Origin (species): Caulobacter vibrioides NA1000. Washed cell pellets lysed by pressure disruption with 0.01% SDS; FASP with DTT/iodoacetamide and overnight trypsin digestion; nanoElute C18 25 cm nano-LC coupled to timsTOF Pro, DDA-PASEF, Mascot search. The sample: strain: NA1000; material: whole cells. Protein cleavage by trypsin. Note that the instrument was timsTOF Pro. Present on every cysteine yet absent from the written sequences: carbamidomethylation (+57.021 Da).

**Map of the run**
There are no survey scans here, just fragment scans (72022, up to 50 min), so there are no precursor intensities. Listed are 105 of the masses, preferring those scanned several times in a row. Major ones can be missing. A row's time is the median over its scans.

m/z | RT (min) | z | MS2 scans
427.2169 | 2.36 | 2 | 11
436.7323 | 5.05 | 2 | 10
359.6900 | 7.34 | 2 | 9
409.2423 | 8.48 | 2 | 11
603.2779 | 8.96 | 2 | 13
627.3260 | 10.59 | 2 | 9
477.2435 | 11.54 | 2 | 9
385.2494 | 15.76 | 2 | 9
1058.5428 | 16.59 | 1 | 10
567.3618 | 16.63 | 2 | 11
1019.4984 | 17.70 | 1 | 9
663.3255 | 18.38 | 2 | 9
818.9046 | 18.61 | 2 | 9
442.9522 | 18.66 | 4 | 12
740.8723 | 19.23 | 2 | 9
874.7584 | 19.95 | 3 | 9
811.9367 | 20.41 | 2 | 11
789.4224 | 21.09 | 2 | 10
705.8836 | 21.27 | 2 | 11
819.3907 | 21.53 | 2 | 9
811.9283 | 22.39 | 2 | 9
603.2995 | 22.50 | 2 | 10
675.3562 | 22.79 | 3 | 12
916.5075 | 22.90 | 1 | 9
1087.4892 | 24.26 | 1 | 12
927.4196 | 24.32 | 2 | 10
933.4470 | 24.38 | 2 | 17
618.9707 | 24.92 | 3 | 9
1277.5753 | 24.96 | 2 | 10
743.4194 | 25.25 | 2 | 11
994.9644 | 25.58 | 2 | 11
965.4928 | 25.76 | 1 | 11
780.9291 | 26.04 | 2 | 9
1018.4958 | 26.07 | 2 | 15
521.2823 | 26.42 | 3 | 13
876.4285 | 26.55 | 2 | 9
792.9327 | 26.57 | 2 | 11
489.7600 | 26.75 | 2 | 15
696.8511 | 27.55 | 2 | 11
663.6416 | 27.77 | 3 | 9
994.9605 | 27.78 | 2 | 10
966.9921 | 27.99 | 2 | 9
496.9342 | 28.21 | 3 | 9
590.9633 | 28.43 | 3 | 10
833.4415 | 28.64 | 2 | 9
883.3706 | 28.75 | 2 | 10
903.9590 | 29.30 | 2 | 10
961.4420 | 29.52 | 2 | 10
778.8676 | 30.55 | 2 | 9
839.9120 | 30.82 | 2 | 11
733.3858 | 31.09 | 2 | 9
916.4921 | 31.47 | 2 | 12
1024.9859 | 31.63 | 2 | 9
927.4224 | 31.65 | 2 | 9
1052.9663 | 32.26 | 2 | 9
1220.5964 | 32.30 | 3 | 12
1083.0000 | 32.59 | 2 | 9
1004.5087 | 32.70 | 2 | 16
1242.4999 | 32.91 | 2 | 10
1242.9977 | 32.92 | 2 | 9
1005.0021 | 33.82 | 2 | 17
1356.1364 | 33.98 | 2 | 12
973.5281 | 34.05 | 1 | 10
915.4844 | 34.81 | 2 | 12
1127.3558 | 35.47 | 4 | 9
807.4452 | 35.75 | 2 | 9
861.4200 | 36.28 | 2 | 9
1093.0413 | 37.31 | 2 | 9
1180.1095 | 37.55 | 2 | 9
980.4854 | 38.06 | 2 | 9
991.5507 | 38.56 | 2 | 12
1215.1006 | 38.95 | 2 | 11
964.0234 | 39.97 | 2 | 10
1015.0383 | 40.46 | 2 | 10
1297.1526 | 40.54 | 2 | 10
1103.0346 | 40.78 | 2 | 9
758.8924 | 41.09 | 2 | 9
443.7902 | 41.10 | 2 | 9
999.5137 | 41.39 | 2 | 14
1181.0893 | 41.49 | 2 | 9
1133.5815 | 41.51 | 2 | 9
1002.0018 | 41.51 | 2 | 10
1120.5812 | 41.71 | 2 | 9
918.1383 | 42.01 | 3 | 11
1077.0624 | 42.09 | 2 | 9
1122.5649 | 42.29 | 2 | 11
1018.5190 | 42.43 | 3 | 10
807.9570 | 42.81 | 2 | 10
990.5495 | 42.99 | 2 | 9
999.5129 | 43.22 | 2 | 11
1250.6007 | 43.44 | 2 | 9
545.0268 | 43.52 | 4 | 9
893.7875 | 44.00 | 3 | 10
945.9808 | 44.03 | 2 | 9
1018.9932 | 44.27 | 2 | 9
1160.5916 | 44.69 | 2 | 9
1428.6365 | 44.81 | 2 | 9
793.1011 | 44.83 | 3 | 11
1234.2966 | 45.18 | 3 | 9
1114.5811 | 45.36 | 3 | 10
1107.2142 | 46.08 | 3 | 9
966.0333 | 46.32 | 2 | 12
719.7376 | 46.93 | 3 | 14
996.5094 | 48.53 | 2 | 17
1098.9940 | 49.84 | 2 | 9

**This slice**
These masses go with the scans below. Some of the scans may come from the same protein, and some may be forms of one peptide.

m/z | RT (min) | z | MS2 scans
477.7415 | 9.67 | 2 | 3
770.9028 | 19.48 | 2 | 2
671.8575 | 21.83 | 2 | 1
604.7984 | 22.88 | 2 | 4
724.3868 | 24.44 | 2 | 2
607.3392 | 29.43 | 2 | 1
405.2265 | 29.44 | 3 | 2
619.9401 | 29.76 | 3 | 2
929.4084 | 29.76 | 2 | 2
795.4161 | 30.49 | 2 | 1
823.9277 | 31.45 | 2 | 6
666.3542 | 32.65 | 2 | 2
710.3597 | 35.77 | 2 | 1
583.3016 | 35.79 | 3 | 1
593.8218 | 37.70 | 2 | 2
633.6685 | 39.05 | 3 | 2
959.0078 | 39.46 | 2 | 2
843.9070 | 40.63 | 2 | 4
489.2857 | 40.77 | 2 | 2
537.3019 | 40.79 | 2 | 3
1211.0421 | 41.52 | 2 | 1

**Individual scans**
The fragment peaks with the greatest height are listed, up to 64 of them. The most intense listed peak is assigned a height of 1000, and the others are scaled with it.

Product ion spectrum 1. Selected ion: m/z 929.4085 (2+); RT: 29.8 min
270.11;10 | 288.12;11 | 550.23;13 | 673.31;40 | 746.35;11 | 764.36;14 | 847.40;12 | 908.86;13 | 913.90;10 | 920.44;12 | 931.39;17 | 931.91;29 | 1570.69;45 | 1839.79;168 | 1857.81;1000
Annotation:
mz,ion
270.11,b3-H2O
288.12,b3
550.23,y4
746.35,b7-H2O
764.36,b7
847.40,b8-H2O
1570.69,y12
1857.81,precursor
Peptide candidates: {"EGTPEHLTWQEEMDR": "toss-up"}

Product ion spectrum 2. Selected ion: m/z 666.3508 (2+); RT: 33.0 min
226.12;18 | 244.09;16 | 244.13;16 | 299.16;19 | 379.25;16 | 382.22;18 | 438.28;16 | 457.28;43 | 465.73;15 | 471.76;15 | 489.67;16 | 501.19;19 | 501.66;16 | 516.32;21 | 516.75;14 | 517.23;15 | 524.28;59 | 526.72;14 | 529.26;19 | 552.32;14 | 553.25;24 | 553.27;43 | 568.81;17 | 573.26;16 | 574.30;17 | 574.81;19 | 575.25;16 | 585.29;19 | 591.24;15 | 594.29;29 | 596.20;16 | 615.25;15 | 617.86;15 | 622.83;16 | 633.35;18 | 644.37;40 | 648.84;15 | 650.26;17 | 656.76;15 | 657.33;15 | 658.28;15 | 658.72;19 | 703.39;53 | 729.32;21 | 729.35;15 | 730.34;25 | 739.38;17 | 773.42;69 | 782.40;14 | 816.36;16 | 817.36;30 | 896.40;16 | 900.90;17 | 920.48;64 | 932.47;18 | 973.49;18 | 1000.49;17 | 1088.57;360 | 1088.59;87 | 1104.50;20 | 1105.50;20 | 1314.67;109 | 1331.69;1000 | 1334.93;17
Annotation:
mz,ion
226.12,b2-H2O
244.13,b2
465.73,b8++
644.37,y6
657.33,precursor-H2O++
773.42,y7
817.36,b7
920.48,y8
973.49,y9-H2O
1088.57,y10
1331.69,precursor
Peptide candidates: {"KDPAFEELGGLR": "near certain"}

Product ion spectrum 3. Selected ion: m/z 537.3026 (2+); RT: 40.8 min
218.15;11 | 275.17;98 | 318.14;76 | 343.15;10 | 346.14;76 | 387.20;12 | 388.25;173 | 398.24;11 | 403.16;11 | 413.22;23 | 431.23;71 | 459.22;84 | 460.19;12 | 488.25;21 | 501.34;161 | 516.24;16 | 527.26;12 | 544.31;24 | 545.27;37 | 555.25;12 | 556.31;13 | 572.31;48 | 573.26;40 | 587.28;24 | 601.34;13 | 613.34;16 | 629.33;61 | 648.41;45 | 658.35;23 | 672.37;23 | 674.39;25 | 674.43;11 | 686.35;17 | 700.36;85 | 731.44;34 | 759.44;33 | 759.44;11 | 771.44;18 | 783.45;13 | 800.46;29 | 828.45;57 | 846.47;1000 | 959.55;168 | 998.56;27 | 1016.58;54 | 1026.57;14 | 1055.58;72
Annotation:
mz,ion
218.15,y2
275.17,y3
346.14,internal DT[Dehydrated]F
388.25,y4
459.22,internal LDT[Dehydrated]F
501.34,y5
545.27,a6
555.25,b6-H2O
573.26,b6
648.41,y6
658.35,a7
686.35,b7
731.44,y7
828.45,y8-H2O
846.47,y8
959.55,y9
998.56,y10-H2O
1016.58,y10
Peptide candidates: {"GGLDT[Dehydrated]FLLGAK": "very likely"}

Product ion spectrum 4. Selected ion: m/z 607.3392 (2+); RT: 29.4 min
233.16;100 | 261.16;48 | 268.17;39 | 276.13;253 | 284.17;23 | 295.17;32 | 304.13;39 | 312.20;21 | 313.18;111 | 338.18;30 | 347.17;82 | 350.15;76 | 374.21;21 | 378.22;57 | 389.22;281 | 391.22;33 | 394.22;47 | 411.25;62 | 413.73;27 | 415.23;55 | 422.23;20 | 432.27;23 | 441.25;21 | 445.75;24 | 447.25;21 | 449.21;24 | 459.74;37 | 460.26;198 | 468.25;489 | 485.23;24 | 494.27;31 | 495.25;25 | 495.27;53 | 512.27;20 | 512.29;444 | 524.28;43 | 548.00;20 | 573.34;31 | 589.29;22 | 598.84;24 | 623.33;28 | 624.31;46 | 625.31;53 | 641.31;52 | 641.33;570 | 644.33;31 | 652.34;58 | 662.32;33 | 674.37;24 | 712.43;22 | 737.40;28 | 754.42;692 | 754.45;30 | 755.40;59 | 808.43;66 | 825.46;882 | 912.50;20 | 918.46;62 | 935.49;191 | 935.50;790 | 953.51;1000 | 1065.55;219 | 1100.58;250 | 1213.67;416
Annotation:
mz,ion
233.16,a2
261.16,b2
276.13,internal FQ
313.18,internal QAI
347.17,internal FQA
389.22,b3
394.22,y3-NH3
411.25,y3
460.26,b4
468.25,y8-H2O++
495.27,y4-NH3
512.29,y4
573.34,b5
624.31,y5-NH3
641.33,y5
754.42,y6
808.43,y7-NH3
825.46,y7
935.50,y8-H2O
953.51,y8
1100.58,y9
1213.67,precursor
Peptide candidates: {"LFQAIETHVR": "near certain"}

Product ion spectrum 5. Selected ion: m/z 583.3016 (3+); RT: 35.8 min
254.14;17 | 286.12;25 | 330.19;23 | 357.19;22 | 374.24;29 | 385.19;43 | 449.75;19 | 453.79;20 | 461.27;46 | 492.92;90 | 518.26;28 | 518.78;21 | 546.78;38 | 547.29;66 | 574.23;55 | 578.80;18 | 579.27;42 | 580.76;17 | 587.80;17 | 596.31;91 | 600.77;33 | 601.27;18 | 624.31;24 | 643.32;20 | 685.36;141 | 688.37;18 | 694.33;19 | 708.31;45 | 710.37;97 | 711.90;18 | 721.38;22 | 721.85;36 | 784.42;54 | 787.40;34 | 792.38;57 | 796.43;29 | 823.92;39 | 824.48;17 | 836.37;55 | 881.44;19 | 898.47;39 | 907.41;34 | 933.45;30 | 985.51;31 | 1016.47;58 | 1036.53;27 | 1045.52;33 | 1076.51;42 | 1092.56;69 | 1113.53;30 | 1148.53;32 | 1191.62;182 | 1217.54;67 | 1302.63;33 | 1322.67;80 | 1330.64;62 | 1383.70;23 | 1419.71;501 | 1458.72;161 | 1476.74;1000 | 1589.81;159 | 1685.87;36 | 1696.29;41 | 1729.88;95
Annotation:
mz,ion
286.12,internal GPM
374.24,y3
449.75,y8++
461.27,y4
492.92,y14+++
546.78,y10++
587.80,y11-NH3++
596.31,y11++
685.36,y6
710.37,y13++
784.42,y7
792.38,b16-H2O++
823.92,y16++
881.44,y8-NH3
898.47,y8
1045.52,b11-H2O
1092.56,y10
1191.62,y11
1322.67,y12
1419.71,y13
1458.72,y14-H2O
1476.74,y14
1589.81,y15
Peptide candidates: {"TGIGPMVGHNVSHSNIK": "near certain"}

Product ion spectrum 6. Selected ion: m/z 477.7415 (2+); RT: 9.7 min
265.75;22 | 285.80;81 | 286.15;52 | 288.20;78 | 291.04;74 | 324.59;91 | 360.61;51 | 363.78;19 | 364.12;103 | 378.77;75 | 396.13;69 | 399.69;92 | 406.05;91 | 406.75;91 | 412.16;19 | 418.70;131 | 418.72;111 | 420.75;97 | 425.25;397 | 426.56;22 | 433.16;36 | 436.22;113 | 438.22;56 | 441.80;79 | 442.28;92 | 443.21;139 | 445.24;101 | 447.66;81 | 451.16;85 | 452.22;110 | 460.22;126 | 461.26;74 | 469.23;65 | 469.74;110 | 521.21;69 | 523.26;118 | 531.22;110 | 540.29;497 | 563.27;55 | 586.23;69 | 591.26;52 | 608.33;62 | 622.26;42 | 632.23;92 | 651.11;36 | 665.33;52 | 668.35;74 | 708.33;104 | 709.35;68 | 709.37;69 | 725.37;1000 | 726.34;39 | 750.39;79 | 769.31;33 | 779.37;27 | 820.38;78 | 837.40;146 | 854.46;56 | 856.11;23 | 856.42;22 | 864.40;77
Annotation:
mz,ion
288.20,y2
418.70,y7-NH3++
469.23,precursor-NH3++
523.26,y4-NH3
540.29,y4
668.35,y5
708.33,y6-NH3
725.37,y6
Peptide candidates: {"TQGQDHLR": "near certain"}

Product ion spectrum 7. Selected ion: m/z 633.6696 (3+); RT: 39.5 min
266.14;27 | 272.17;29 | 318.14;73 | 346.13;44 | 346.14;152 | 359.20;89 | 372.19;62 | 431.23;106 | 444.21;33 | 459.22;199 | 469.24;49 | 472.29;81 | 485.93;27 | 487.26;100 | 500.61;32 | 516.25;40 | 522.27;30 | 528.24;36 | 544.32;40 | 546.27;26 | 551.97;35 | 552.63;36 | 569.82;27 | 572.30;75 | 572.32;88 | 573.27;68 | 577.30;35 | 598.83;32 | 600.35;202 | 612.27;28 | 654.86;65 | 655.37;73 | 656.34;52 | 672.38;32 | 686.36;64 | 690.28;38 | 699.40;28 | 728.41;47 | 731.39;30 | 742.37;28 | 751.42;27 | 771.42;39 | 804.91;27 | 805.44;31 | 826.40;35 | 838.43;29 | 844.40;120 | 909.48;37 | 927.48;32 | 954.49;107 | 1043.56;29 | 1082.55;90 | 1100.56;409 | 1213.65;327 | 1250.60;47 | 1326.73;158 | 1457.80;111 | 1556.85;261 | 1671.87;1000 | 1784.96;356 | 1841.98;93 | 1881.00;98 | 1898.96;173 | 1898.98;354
Annotation: no assignments
Peptide candidates: unknown

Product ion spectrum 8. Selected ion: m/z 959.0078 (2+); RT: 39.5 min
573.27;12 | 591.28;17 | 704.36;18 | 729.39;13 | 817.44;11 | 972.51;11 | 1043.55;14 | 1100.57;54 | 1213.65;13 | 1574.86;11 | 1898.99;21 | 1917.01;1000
Annotation:
mz,ion
573.27,b6-H2O
591.28,b6
704.36,b7
729.39,y6
817.44,b8
972.51,y8
1043.55,y9
1100.57,y10
1213.65,y11
1574.86,y14
1917.01,precursor
Peptide candidates: {"GGLDTFLLGAKDEQLSPR": "very likely"}

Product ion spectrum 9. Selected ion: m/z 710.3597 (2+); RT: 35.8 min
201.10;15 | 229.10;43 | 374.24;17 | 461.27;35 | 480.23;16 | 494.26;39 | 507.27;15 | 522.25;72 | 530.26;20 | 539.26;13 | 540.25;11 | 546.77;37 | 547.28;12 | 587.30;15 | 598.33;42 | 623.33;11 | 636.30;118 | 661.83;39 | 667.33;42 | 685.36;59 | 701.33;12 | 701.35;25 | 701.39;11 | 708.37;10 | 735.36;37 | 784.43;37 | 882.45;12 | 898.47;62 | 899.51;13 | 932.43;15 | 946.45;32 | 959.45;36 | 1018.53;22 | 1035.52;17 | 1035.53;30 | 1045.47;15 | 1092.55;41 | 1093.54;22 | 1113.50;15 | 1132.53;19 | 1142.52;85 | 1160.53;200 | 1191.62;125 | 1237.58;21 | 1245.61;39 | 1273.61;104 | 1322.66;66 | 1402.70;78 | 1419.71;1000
Relative to scan 5, the neutral mass is about 328.18 Da lighter. Shared peaks include scan 5's y4, y6, y7, y8, y10, y10++, y11 and y12.
Annotation:
mz,ion
201.10,a2
229.10,b2
374.24,y3
461.27,y4
480.23,b9++
494.26,a5
522.25,b5
546.77,y10++
587.30,y11-H2O++
598.33,y5
636.30,b6
661.83,y12++
685.36,y6
701.35,precursor-H2O++
735.36,b7
784.43,y7
898.47,y8
959.45,b9
1035.53,y9
1092.55,y10
1132.53,a11
1142.52,b11-H2O
1160.53,b11
1191.62,y11
1245.61,a12
1273.61,b12
1322.66,y12
1419.71,precursor
Peptide candidates: {"PMVGHNVSHSNIK": "near certain"}

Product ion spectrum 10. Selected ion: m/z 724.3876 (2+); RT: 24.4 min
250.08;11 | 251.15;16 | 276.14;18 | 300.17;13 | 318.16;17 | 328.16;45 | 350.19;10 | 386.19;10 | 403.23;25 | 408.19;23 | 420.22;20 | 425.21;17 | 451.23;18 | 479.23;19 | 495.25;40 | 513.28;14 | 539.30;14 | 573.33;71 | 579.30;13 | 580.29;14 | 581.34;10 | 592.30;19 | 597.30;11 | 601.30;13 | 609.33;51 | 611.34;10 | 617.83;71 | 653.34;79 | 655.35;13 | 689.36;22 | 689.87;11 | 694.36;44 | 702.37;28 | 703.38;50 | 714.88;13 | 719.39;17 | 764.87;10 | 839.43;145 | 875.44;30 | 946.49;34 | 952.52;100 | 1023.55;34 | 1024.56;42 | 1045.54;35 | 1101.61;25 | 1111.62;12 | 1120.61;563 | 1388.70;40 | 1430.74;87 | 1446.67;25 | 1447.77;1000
Annotation:
mz,ion
251.15,internal LH
300.17,a4
328.16,b4
403.23,y3
408.19,b5-NH3
420.22,y7++
425.21,b5
451.23,internal ALHE
479.23,b6-NH3
573.33,y5
581.34,a7
592.30,b7-NH3
609.33,b7
617.83,y11++
653.34,y12++
702.37,y6
839.43,y7
875.44,b9
946.49,b10
952.52,y8
1023.55,y9
1024.56,y9 isotope
1045.54,b11
1120.61,y10
1447.77,precursor
Peptide candidates: {"AAANPALHEAVIDR": "near certain"}

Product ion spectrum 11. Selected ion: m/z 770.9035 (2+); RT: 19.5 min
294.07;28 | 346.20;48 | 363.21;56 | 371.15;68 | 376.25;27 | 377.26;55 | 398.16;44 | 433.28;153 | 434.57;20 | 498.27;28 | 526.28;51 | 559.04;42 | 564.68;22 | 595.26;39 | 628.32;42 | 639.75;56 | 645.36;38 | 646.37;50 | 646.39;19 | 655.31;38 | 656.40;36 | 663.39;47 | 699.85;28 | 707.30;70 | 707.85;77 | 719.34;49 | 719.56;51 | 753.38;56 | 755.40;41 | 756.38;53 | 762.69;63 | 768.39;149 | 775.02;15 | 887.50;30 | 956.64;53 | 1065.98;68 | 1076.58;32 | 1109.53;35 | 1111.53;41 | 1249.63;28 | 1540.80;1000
Annotation:
mz,ion
363.21,b3
376.25,y3
398.16,internal QPDG
433.28,y4
628.32,y6-NH3
645.36,y6
655.31,b5
755.40,y7-H2O
756.38,y7-NH3
768.39,b6
1249.63,y11
1540.80,precursor
Peptide candidates: {"KYAYEIQPDGTKK": "near certain"}

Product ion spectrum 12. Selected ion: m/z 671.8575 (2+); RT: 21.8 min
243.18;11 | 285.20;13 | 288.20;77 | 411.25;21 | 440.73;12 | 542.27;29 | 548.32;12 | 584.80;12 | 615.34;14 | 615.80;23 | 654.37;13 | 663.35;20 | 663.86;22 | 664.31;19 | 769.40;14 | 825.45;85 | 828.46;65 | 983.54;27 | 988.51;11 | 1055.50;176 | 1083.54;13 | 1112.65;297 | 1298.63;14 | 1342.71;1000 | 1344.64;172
Annotation:
mz,ion
288.20,y2
548.32,y9-NH3++
584.80,b10++
663.35,precursor-NH3++
828.46,y7
1055.50,b9
1112.65,y9
1342.71,precursor
Peptide candidates: {"DDKRPQLSDLR": "very likely"}

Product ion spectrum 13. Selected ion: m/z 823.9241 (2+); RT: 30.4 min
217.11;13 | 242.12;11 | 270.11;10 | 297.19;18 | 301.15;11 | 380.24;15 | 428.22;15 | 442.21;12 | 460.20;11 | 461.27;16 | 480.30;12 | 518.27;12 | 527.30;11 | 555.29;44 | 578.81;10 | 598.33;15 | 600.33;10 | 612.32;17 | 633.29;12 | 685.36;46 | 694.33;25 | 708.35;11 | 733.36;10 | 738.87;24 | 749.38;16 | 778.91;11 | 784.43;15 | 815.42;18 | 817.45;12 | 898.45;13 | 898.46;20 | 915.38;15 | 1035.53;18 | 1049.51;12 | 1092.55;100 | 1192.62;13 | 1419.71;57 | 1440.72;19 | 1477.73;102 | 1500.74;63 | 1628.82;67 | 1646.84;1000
Against scan 5, the neutral mass is about 101.05 Da lighter. The peaks in common include that scan's y4, y6, y7, y8, y10 and y13.
Annotation:
mz,ion
461.27,y4
518.27,y9++
527.30,a6
555.29,b6
598.33,y5
612.32,b7
685.36,y6
694.33,b14++
738.87,y14++
749.38,b8
784.43,y7
815.42,precursor-NH3++
898.46,y8
1035.53,y9
1049.51,b11
1092.55,y10
1419.71,y13
1500.74,b15
1646.84,precursor
Peptide candidates: {"GIGPMVGHNVSHSNIK": "near certain"}

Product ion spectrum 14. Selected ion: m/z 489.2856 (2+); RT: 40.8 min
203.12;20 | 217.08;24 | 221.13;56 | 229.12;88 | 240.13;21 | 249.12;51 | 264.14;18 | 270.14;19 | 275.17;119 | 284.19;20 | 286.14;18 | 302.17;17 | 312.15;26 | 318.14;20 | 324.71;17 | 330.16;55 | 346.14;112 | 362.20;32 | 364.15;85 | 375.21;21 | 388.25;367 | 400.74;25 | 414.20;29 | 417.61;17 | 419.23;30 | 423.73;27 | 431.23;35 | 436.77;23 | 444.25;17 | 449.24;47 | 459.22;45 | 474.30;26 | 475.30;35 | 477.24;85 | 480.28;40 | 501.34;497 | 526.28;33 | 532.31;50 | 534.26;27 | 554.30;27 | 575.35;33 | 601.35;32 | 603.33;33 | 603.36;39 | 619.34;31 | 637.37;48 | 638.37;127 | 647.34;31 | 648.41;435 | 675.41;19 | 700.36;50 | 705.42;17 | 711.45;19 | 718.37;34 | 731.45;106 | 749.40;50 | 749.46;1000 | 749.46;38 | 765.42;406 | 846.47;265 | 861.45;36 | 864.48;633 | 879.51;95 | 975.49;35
Relative to scan 3, this peptide measures about 96.03 Da lighter. Shared peaks include that scan's y3, y4, y5 and y6. Shifted by that mass: scan 3's b6 to 477.24 (b4 here).
Annotation:
mz,ion
217.08,internal DT
229.12,b2
249.12,internal TF
275.17,y3
284.19,internal LLG
302.17,a3
312.15,b3-H2O
324.71,y6++
330.16,b3
346.14,internal DTF-H2O
364.15,internal DTF
388.25,y4
423.73,y8-H2O++
449.24,a4
459.22,b4-H2O
477.24,b4
480.28,precursor-H2O++
501.34,y5
648.41,y6
731.45,y7-H2O
749.46,y7
846.47,y8-H2O
864.48,y8
Peptide candidates: {"LDTFLLGAK": "near certain"}

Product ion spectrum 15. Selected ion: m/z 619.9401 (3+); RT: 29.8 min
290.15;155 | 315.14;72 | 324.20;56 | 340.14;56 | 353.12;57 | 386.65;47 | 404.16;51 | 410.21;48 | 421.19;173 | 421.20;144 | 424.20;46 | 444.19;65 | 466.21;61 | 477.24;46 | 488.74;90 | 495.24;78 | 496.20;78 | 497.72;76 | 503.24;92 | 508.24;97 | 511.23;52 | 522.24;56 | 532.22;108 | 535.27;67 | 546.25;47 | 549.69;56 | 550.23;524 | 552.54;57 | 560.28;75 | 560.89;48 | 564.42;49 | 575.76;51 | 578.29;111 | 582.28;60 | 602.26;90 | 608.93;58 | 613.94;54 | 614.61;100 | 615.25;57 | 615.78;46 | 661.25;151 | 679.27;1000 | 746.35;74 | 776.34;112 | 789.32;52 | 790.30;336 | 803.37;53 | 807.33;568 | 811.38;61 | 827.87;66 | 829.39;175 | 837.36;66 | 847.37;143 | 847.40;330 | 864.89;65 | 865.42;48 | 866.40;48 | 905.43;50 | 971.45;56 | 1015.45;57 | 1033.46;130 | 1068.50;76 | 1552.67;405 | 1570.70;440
Annotation:
mz,ion
290.15,y2
315.14,internal WQ
340.14,y5++
421.19,y3
424.20,b8-H2O++
444.19,internal WQE
496.20,b5-H2O
532.22,y4-H2O
550.23,y4
578.29,internal PEHLT
613.94,precursor-H2O+++
661.25,y5-H2O
679.27,y5
746.35,b7-H2O
789.32,y6-H2O
790.30,y6-NH3
807.33,y6
827.87,y13-NH3++
847.40,b8-H2O
864.89,y14++
1552.67,y12-H2O
1570.70,y12
Peptide candidates: {"EGTPEHLTWQEEMDR": "near certain"}

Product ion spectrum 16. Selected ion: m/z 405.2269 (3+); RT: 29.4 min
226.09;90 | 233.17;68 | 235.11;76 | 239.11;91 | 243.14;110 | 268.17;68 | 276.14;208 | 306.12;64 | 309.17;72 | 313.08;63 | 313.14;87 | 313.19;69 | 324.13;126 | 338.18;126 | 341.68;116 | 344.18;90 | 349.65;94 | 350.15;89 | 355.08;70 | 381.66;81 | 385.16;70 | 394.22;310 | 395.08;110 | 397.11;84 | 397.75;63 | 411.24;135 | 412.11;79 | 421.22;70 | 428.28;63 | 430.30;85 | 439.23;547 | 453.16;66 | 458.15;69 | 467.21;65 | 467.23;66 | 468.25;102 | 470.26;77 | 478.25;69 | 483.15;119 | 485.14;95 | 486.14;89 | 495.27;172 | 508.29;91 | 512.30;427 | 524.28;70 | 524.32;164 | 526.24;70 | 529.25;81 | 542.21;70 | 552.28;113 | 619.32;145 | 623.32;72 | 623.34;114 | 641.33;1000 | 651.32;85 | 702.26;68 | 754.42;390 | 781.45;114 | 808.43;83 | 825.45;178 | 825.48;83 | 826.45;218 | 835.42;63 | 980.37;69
The same neutral mass as scan 4, in a different charge state and at about the same time. Shared peaks include scan 4's y3, y4, y5, y6 and y7.
Annotation:
mz,ion
233.17,a2
313.19,internal QAI
338.18,internal THV
394.22,y3-NH3
411.24,y3
467.23,internal ETHV
468.25,y8-H2O++
495.27,y4-NH3
512.30,y4
623.32,y5-H2O
641.33,y5
754.42,y6
808.43,y7-NH3
825.45,y7
Peptide candidates: {"LFQAIETHVR": "near certain"}

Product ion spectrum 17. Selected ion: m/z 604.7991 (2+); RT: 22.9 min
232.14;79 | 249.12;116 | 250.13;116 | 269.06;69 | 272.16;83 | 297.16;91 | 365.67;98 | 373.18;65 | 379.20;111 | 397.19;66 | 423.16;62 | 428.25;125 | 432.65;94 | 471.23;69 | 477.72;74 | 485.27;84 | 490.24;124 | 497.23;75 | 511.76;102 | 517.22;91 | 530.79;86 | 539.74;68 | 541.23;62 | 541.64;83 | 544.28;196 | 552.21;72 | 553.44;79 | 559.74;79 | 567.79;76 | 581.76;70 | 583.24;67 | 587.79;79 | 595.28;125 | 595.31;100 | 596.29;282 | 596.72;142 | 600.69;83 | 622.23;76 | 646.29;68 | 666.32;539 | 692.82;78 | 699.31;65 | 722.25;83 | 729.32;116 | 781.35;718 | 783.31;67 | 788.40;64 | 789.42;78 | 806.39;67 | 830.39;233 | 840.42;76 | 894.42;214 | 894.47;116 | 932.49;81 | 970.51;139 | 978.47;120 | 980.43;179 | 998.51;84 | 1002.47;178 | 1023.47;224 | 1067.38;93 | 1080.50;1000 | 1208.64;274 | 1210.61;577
Annotation:
mz,ion
232.14,y2
297.16,b3-H2O
379.20,y3
428.25,b4
490.24,y4-H2O
595.28,y5
596.29,precursor-NH3++
666.32,y6
781.35,y7
830.39,b8
894.42,y8
1023.47,y9
1080.50,y10
Peptide candidates: {"KGEIDASEFGR": "near certain"}

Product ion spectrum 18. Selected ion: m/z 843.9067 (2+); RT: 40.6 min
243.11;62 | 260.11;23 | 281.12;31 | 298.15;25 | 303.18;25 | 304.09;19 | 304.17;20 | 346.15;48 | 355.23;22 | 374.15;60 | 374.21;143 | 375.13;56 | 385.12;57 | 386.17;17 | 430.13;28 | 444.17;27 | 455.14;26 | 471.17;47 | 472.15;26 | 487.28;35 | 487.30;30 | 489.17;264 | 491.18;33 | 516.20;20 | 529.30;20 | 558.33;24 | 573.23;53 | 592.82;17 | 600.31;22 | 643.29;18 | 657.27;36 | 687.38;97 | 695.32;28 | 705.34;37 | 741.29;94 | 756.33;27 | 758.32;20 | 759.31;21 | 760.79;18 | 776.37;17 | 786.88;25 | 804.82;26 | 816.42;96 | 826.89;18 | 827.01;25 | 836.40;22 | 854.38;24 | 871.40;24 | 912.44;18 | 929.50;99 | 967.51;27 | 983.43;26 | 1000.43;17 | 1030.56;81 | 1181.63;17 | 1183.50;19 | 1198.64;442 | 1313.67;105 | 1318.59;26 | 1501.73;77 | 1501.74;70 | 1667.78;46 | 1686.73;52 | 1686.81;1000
Annotation:
mz,ion
243.11,b3
260.11,internal AGM
303.18,y3
346.15,a4
374.15,b4
374.21,y4
375.13,internal AGMD
471.17,b5-H2O
472.15,b5-NH3
487.30,y5
489.17,b5
558.33,y6
657.27,b7
687.38,y7
741.29,b8-NH3
758.32,b8
786.88,y16++
816.42,y8
854.38,b9-NH3
871.40,b9
929.50,y9
983.43,b10-NH3
1000.43,b10
1030.56,y10
1181.63,y12-NH3
1183.50,b12-NH3
1198.64,y12
1313.67,y13
1501.73,y15
1686.81,precursor
Peptide candidates: {"NAGMDPATLEEALAAGR": "near certain"}

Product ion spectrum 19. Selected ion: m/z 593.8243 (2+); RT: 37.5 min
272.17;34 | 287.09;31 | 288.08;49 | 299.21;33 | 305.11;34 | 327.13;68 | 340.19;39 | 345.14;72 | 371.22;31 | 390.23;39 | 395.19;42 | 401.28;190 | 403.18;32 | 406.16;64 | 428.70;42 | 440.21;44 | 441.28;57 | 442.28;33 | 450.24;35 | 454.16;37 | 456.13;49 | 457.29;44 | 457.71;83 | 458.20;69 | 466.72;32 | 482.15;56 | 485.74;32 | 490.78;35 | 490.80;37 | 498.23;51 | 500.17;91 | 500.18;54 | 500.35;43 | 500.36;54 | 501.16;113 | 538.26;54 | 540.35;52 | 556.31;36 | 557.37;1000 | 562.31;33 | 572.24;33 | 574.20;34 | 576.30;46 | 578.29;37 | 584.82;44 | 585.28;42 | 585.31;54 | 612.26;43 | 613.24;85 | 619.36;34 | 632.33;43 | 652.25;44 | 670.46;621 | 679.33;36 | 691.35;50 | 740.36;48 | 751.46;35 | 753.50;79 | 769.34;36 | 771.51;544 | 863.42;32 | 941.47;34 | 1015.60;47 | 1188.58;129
Annotation:
mz,ion
288.08,b3
371.22,internal TLGV
401.28,y3
441.28,y8-H2O++
500.17,b5-NH3
500.36,y4
540.35,y5-NH3
556.31,y10-H2O++
557.37,y5
584.82,precursor-H2O++
585.31,precursor-NH3++
612.26,b6-H2O
613.24,b6-NH3
670.46,y6
753.50,y7-H2O
769.34,b8-NH3
771.51,y7
Peptide candidates: {"GDDQTLGVLLR": "near certain"}

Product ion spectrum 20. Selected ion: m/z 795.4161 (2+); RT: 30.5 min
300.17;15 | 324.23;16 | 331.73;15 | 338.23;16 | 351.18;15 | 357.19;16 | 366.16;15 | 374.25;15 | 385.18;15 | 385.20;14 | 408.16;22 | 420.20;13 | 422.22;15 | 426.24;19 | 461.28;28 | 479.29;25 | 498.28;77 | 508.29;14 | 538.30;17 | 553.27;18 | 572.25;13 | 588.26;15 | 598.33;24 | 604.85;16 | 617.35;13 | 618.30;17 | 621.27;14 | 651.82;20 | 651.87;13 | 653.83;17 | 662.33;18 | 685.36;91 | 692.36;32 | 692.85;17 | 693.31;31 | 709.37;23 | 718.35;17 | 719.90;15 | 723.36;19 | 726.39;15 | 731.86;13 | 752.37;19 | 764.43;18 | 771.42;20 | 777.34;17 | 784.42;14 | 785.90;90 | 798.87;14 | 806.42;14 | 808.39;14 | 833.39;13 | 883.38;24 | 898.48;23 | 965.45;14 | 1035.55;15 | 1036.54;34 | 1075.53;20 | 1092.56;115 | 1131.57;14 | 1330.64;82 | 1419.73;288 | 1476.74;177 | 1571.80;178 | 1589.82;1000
Against scan 13, the neutral mass is about 57.02 Da lighter. Recurring here: scan 13's y4, y5, y6, y7, y8, y10 and y13. Moved by the same mass: that scan's b6 to 498.28 (b5 here), b8 to 692.36 (b7 here).
Annotation:
mz,ion
351.18,internal HNV
461.28,y4
498.28,b5
598.33,y5
685.36,y6
692.36,b7
784.42,y7
898.48,y8
1075.53,y10-NH3
1092.56,y10
1330.64,b13
1419.73,y13
1476.74,y14
1589.82,precursor
Peptide candidates: {"IGPMVGHNVSHSNIK": "near certain"}

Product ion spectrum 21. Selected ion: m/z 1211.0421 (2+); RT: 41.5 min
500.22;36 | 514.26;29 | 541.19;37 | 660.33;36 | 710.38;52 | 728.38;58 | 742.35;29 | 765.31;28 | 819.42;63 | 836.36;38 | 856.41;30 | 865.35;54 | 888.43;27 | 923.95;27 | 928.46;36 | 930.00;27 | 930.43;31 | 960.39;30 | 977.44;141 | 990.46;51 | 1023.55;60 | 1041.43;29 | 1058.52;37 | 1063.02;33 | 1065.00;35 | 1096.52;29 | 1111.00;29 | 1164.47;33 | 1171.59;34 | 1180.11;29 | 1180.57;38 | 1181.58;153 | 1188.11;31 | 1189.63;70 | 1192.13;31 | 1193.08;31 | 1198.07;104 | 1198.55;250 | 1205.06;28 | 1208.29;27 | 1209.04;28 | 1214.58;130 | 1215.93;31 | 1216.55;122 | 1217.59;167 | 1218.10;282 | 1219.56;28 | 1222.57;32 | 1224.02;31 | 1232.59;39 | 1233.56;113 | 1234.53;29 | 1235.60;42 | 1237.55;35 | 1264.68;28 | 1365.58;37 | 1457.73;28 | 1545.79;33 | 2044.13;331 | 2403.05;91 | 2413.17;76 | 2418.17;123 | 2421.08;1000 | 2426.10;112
Annotation:
mz,ion
514.26,b5
660.33,y6
710.38,b7-H2O
728.38,b7
928.46,b9
990.46,y9
1111.00,y20++
1234.53,y11
1365.58,y12
2421.08,precursor
Peptide candidates: {"EAAIETLEAQMDEAQMDEAGLR": "very likely"}

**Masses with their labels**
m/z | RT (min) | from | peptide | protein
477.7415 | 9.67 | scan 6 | TQGQDHLR | DUF2336 domain-containing protein (A0A0H3CBC6)
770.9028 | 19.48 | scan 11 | KYAYEIQPDGTKK | Replicative DNA helicase (A0A0H3C7A8)
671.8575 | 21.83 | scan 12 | DDKRPQLSDLR | Replicative DNA helicase (A0A0H3C7A8)
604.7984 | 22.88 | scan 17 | KGEIDASEFGR | Replicative DNA helicase (A0A0H3C7A8)
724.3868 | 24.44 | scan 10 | AAANPALHEAVIDR | DUF2336 domain-containing protein (A0A0H3CBC6)
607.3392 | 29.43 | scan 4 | LFQAIETHVR | Replicative DNA helicase (A0A0H3C7A8)
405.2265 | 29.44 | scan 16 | LFQAIETHVR | Replicative DNA helicase (A0A0H3C7A8)
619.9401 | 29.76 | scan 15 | EGTPEHLTWQEEMDR | Replicative DNA helicase (A0A0H3C7A8)
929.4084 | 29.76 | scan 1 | EGTPEHLTWQEEMDR (uncertain) | Replicative DNA helicase (A0A0H3C7A8), if the peptide is right
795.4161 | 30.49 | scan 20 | IGPMVGHNVSHSNIK | rpmB
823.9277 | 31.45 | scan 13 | GIGPMVGHNVSHSNIK | rpmB
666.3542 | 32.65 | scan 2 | KDPAFEELGGLR | Replicative DNA helicase (A0A0H3C7A8)
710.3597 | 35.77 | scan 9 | PMVGHNVSHSNIK | rpmB
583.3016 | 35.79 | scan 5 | TGIGPMVGHNVSHSNIK | rpmB
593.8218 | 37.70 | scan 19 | GDDQTLGVLLR | DUF2336 domain-containing protein (A0A0H3CBC6)
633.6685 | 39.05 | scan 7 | unknown | -
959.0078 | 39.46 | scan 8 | GGLDTFLLGAKDEQLSPR | rpmB
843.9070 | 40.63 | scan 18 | NAGMDPATLEEALAAGR | DUF2336 domain-containing protein (A0A0H3CBC6)
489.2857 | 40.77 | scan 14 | LDTFLLGAK | rpmB
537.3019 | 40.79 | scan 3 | GGLDT[Dehydrated]FLLGAK | rpmB
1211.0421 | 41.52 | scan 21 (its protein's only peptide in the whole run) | EAAIETLEAQMDEAQMDEAGLR | MazE-like antitoxin protein (A0A0H3C6J7) (rests on one peptide)

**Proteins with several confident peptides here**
- Scans 2, 4, 11, 12, 15, 16 and 17: 6 peptides of Replicative DNA helicase (CCNA_01737, A0A0H3C7A8). These scans cover residues 65-74, 90-101, 248-260, 297-307, 404-414 and 443-457 of its 507 residues. Scan 1 may belong here too.
- Scans 3, 5, 8, 9, 13, 14 and 20: 7 peptides of Large ribosomal subunit protein bL28 (rpmB, B8H0R5). These scans cover residues 8-24 and 63-80 of its 99 residues.
- Scans 6, 10, 18 and 19: 4 peptides of DUF2336 domain-containing protein (CCNA_02720, A0A0H3CBC6). These scans cover residues 111-118, 138-148, 166-179 and 206-222 of its 362 residues.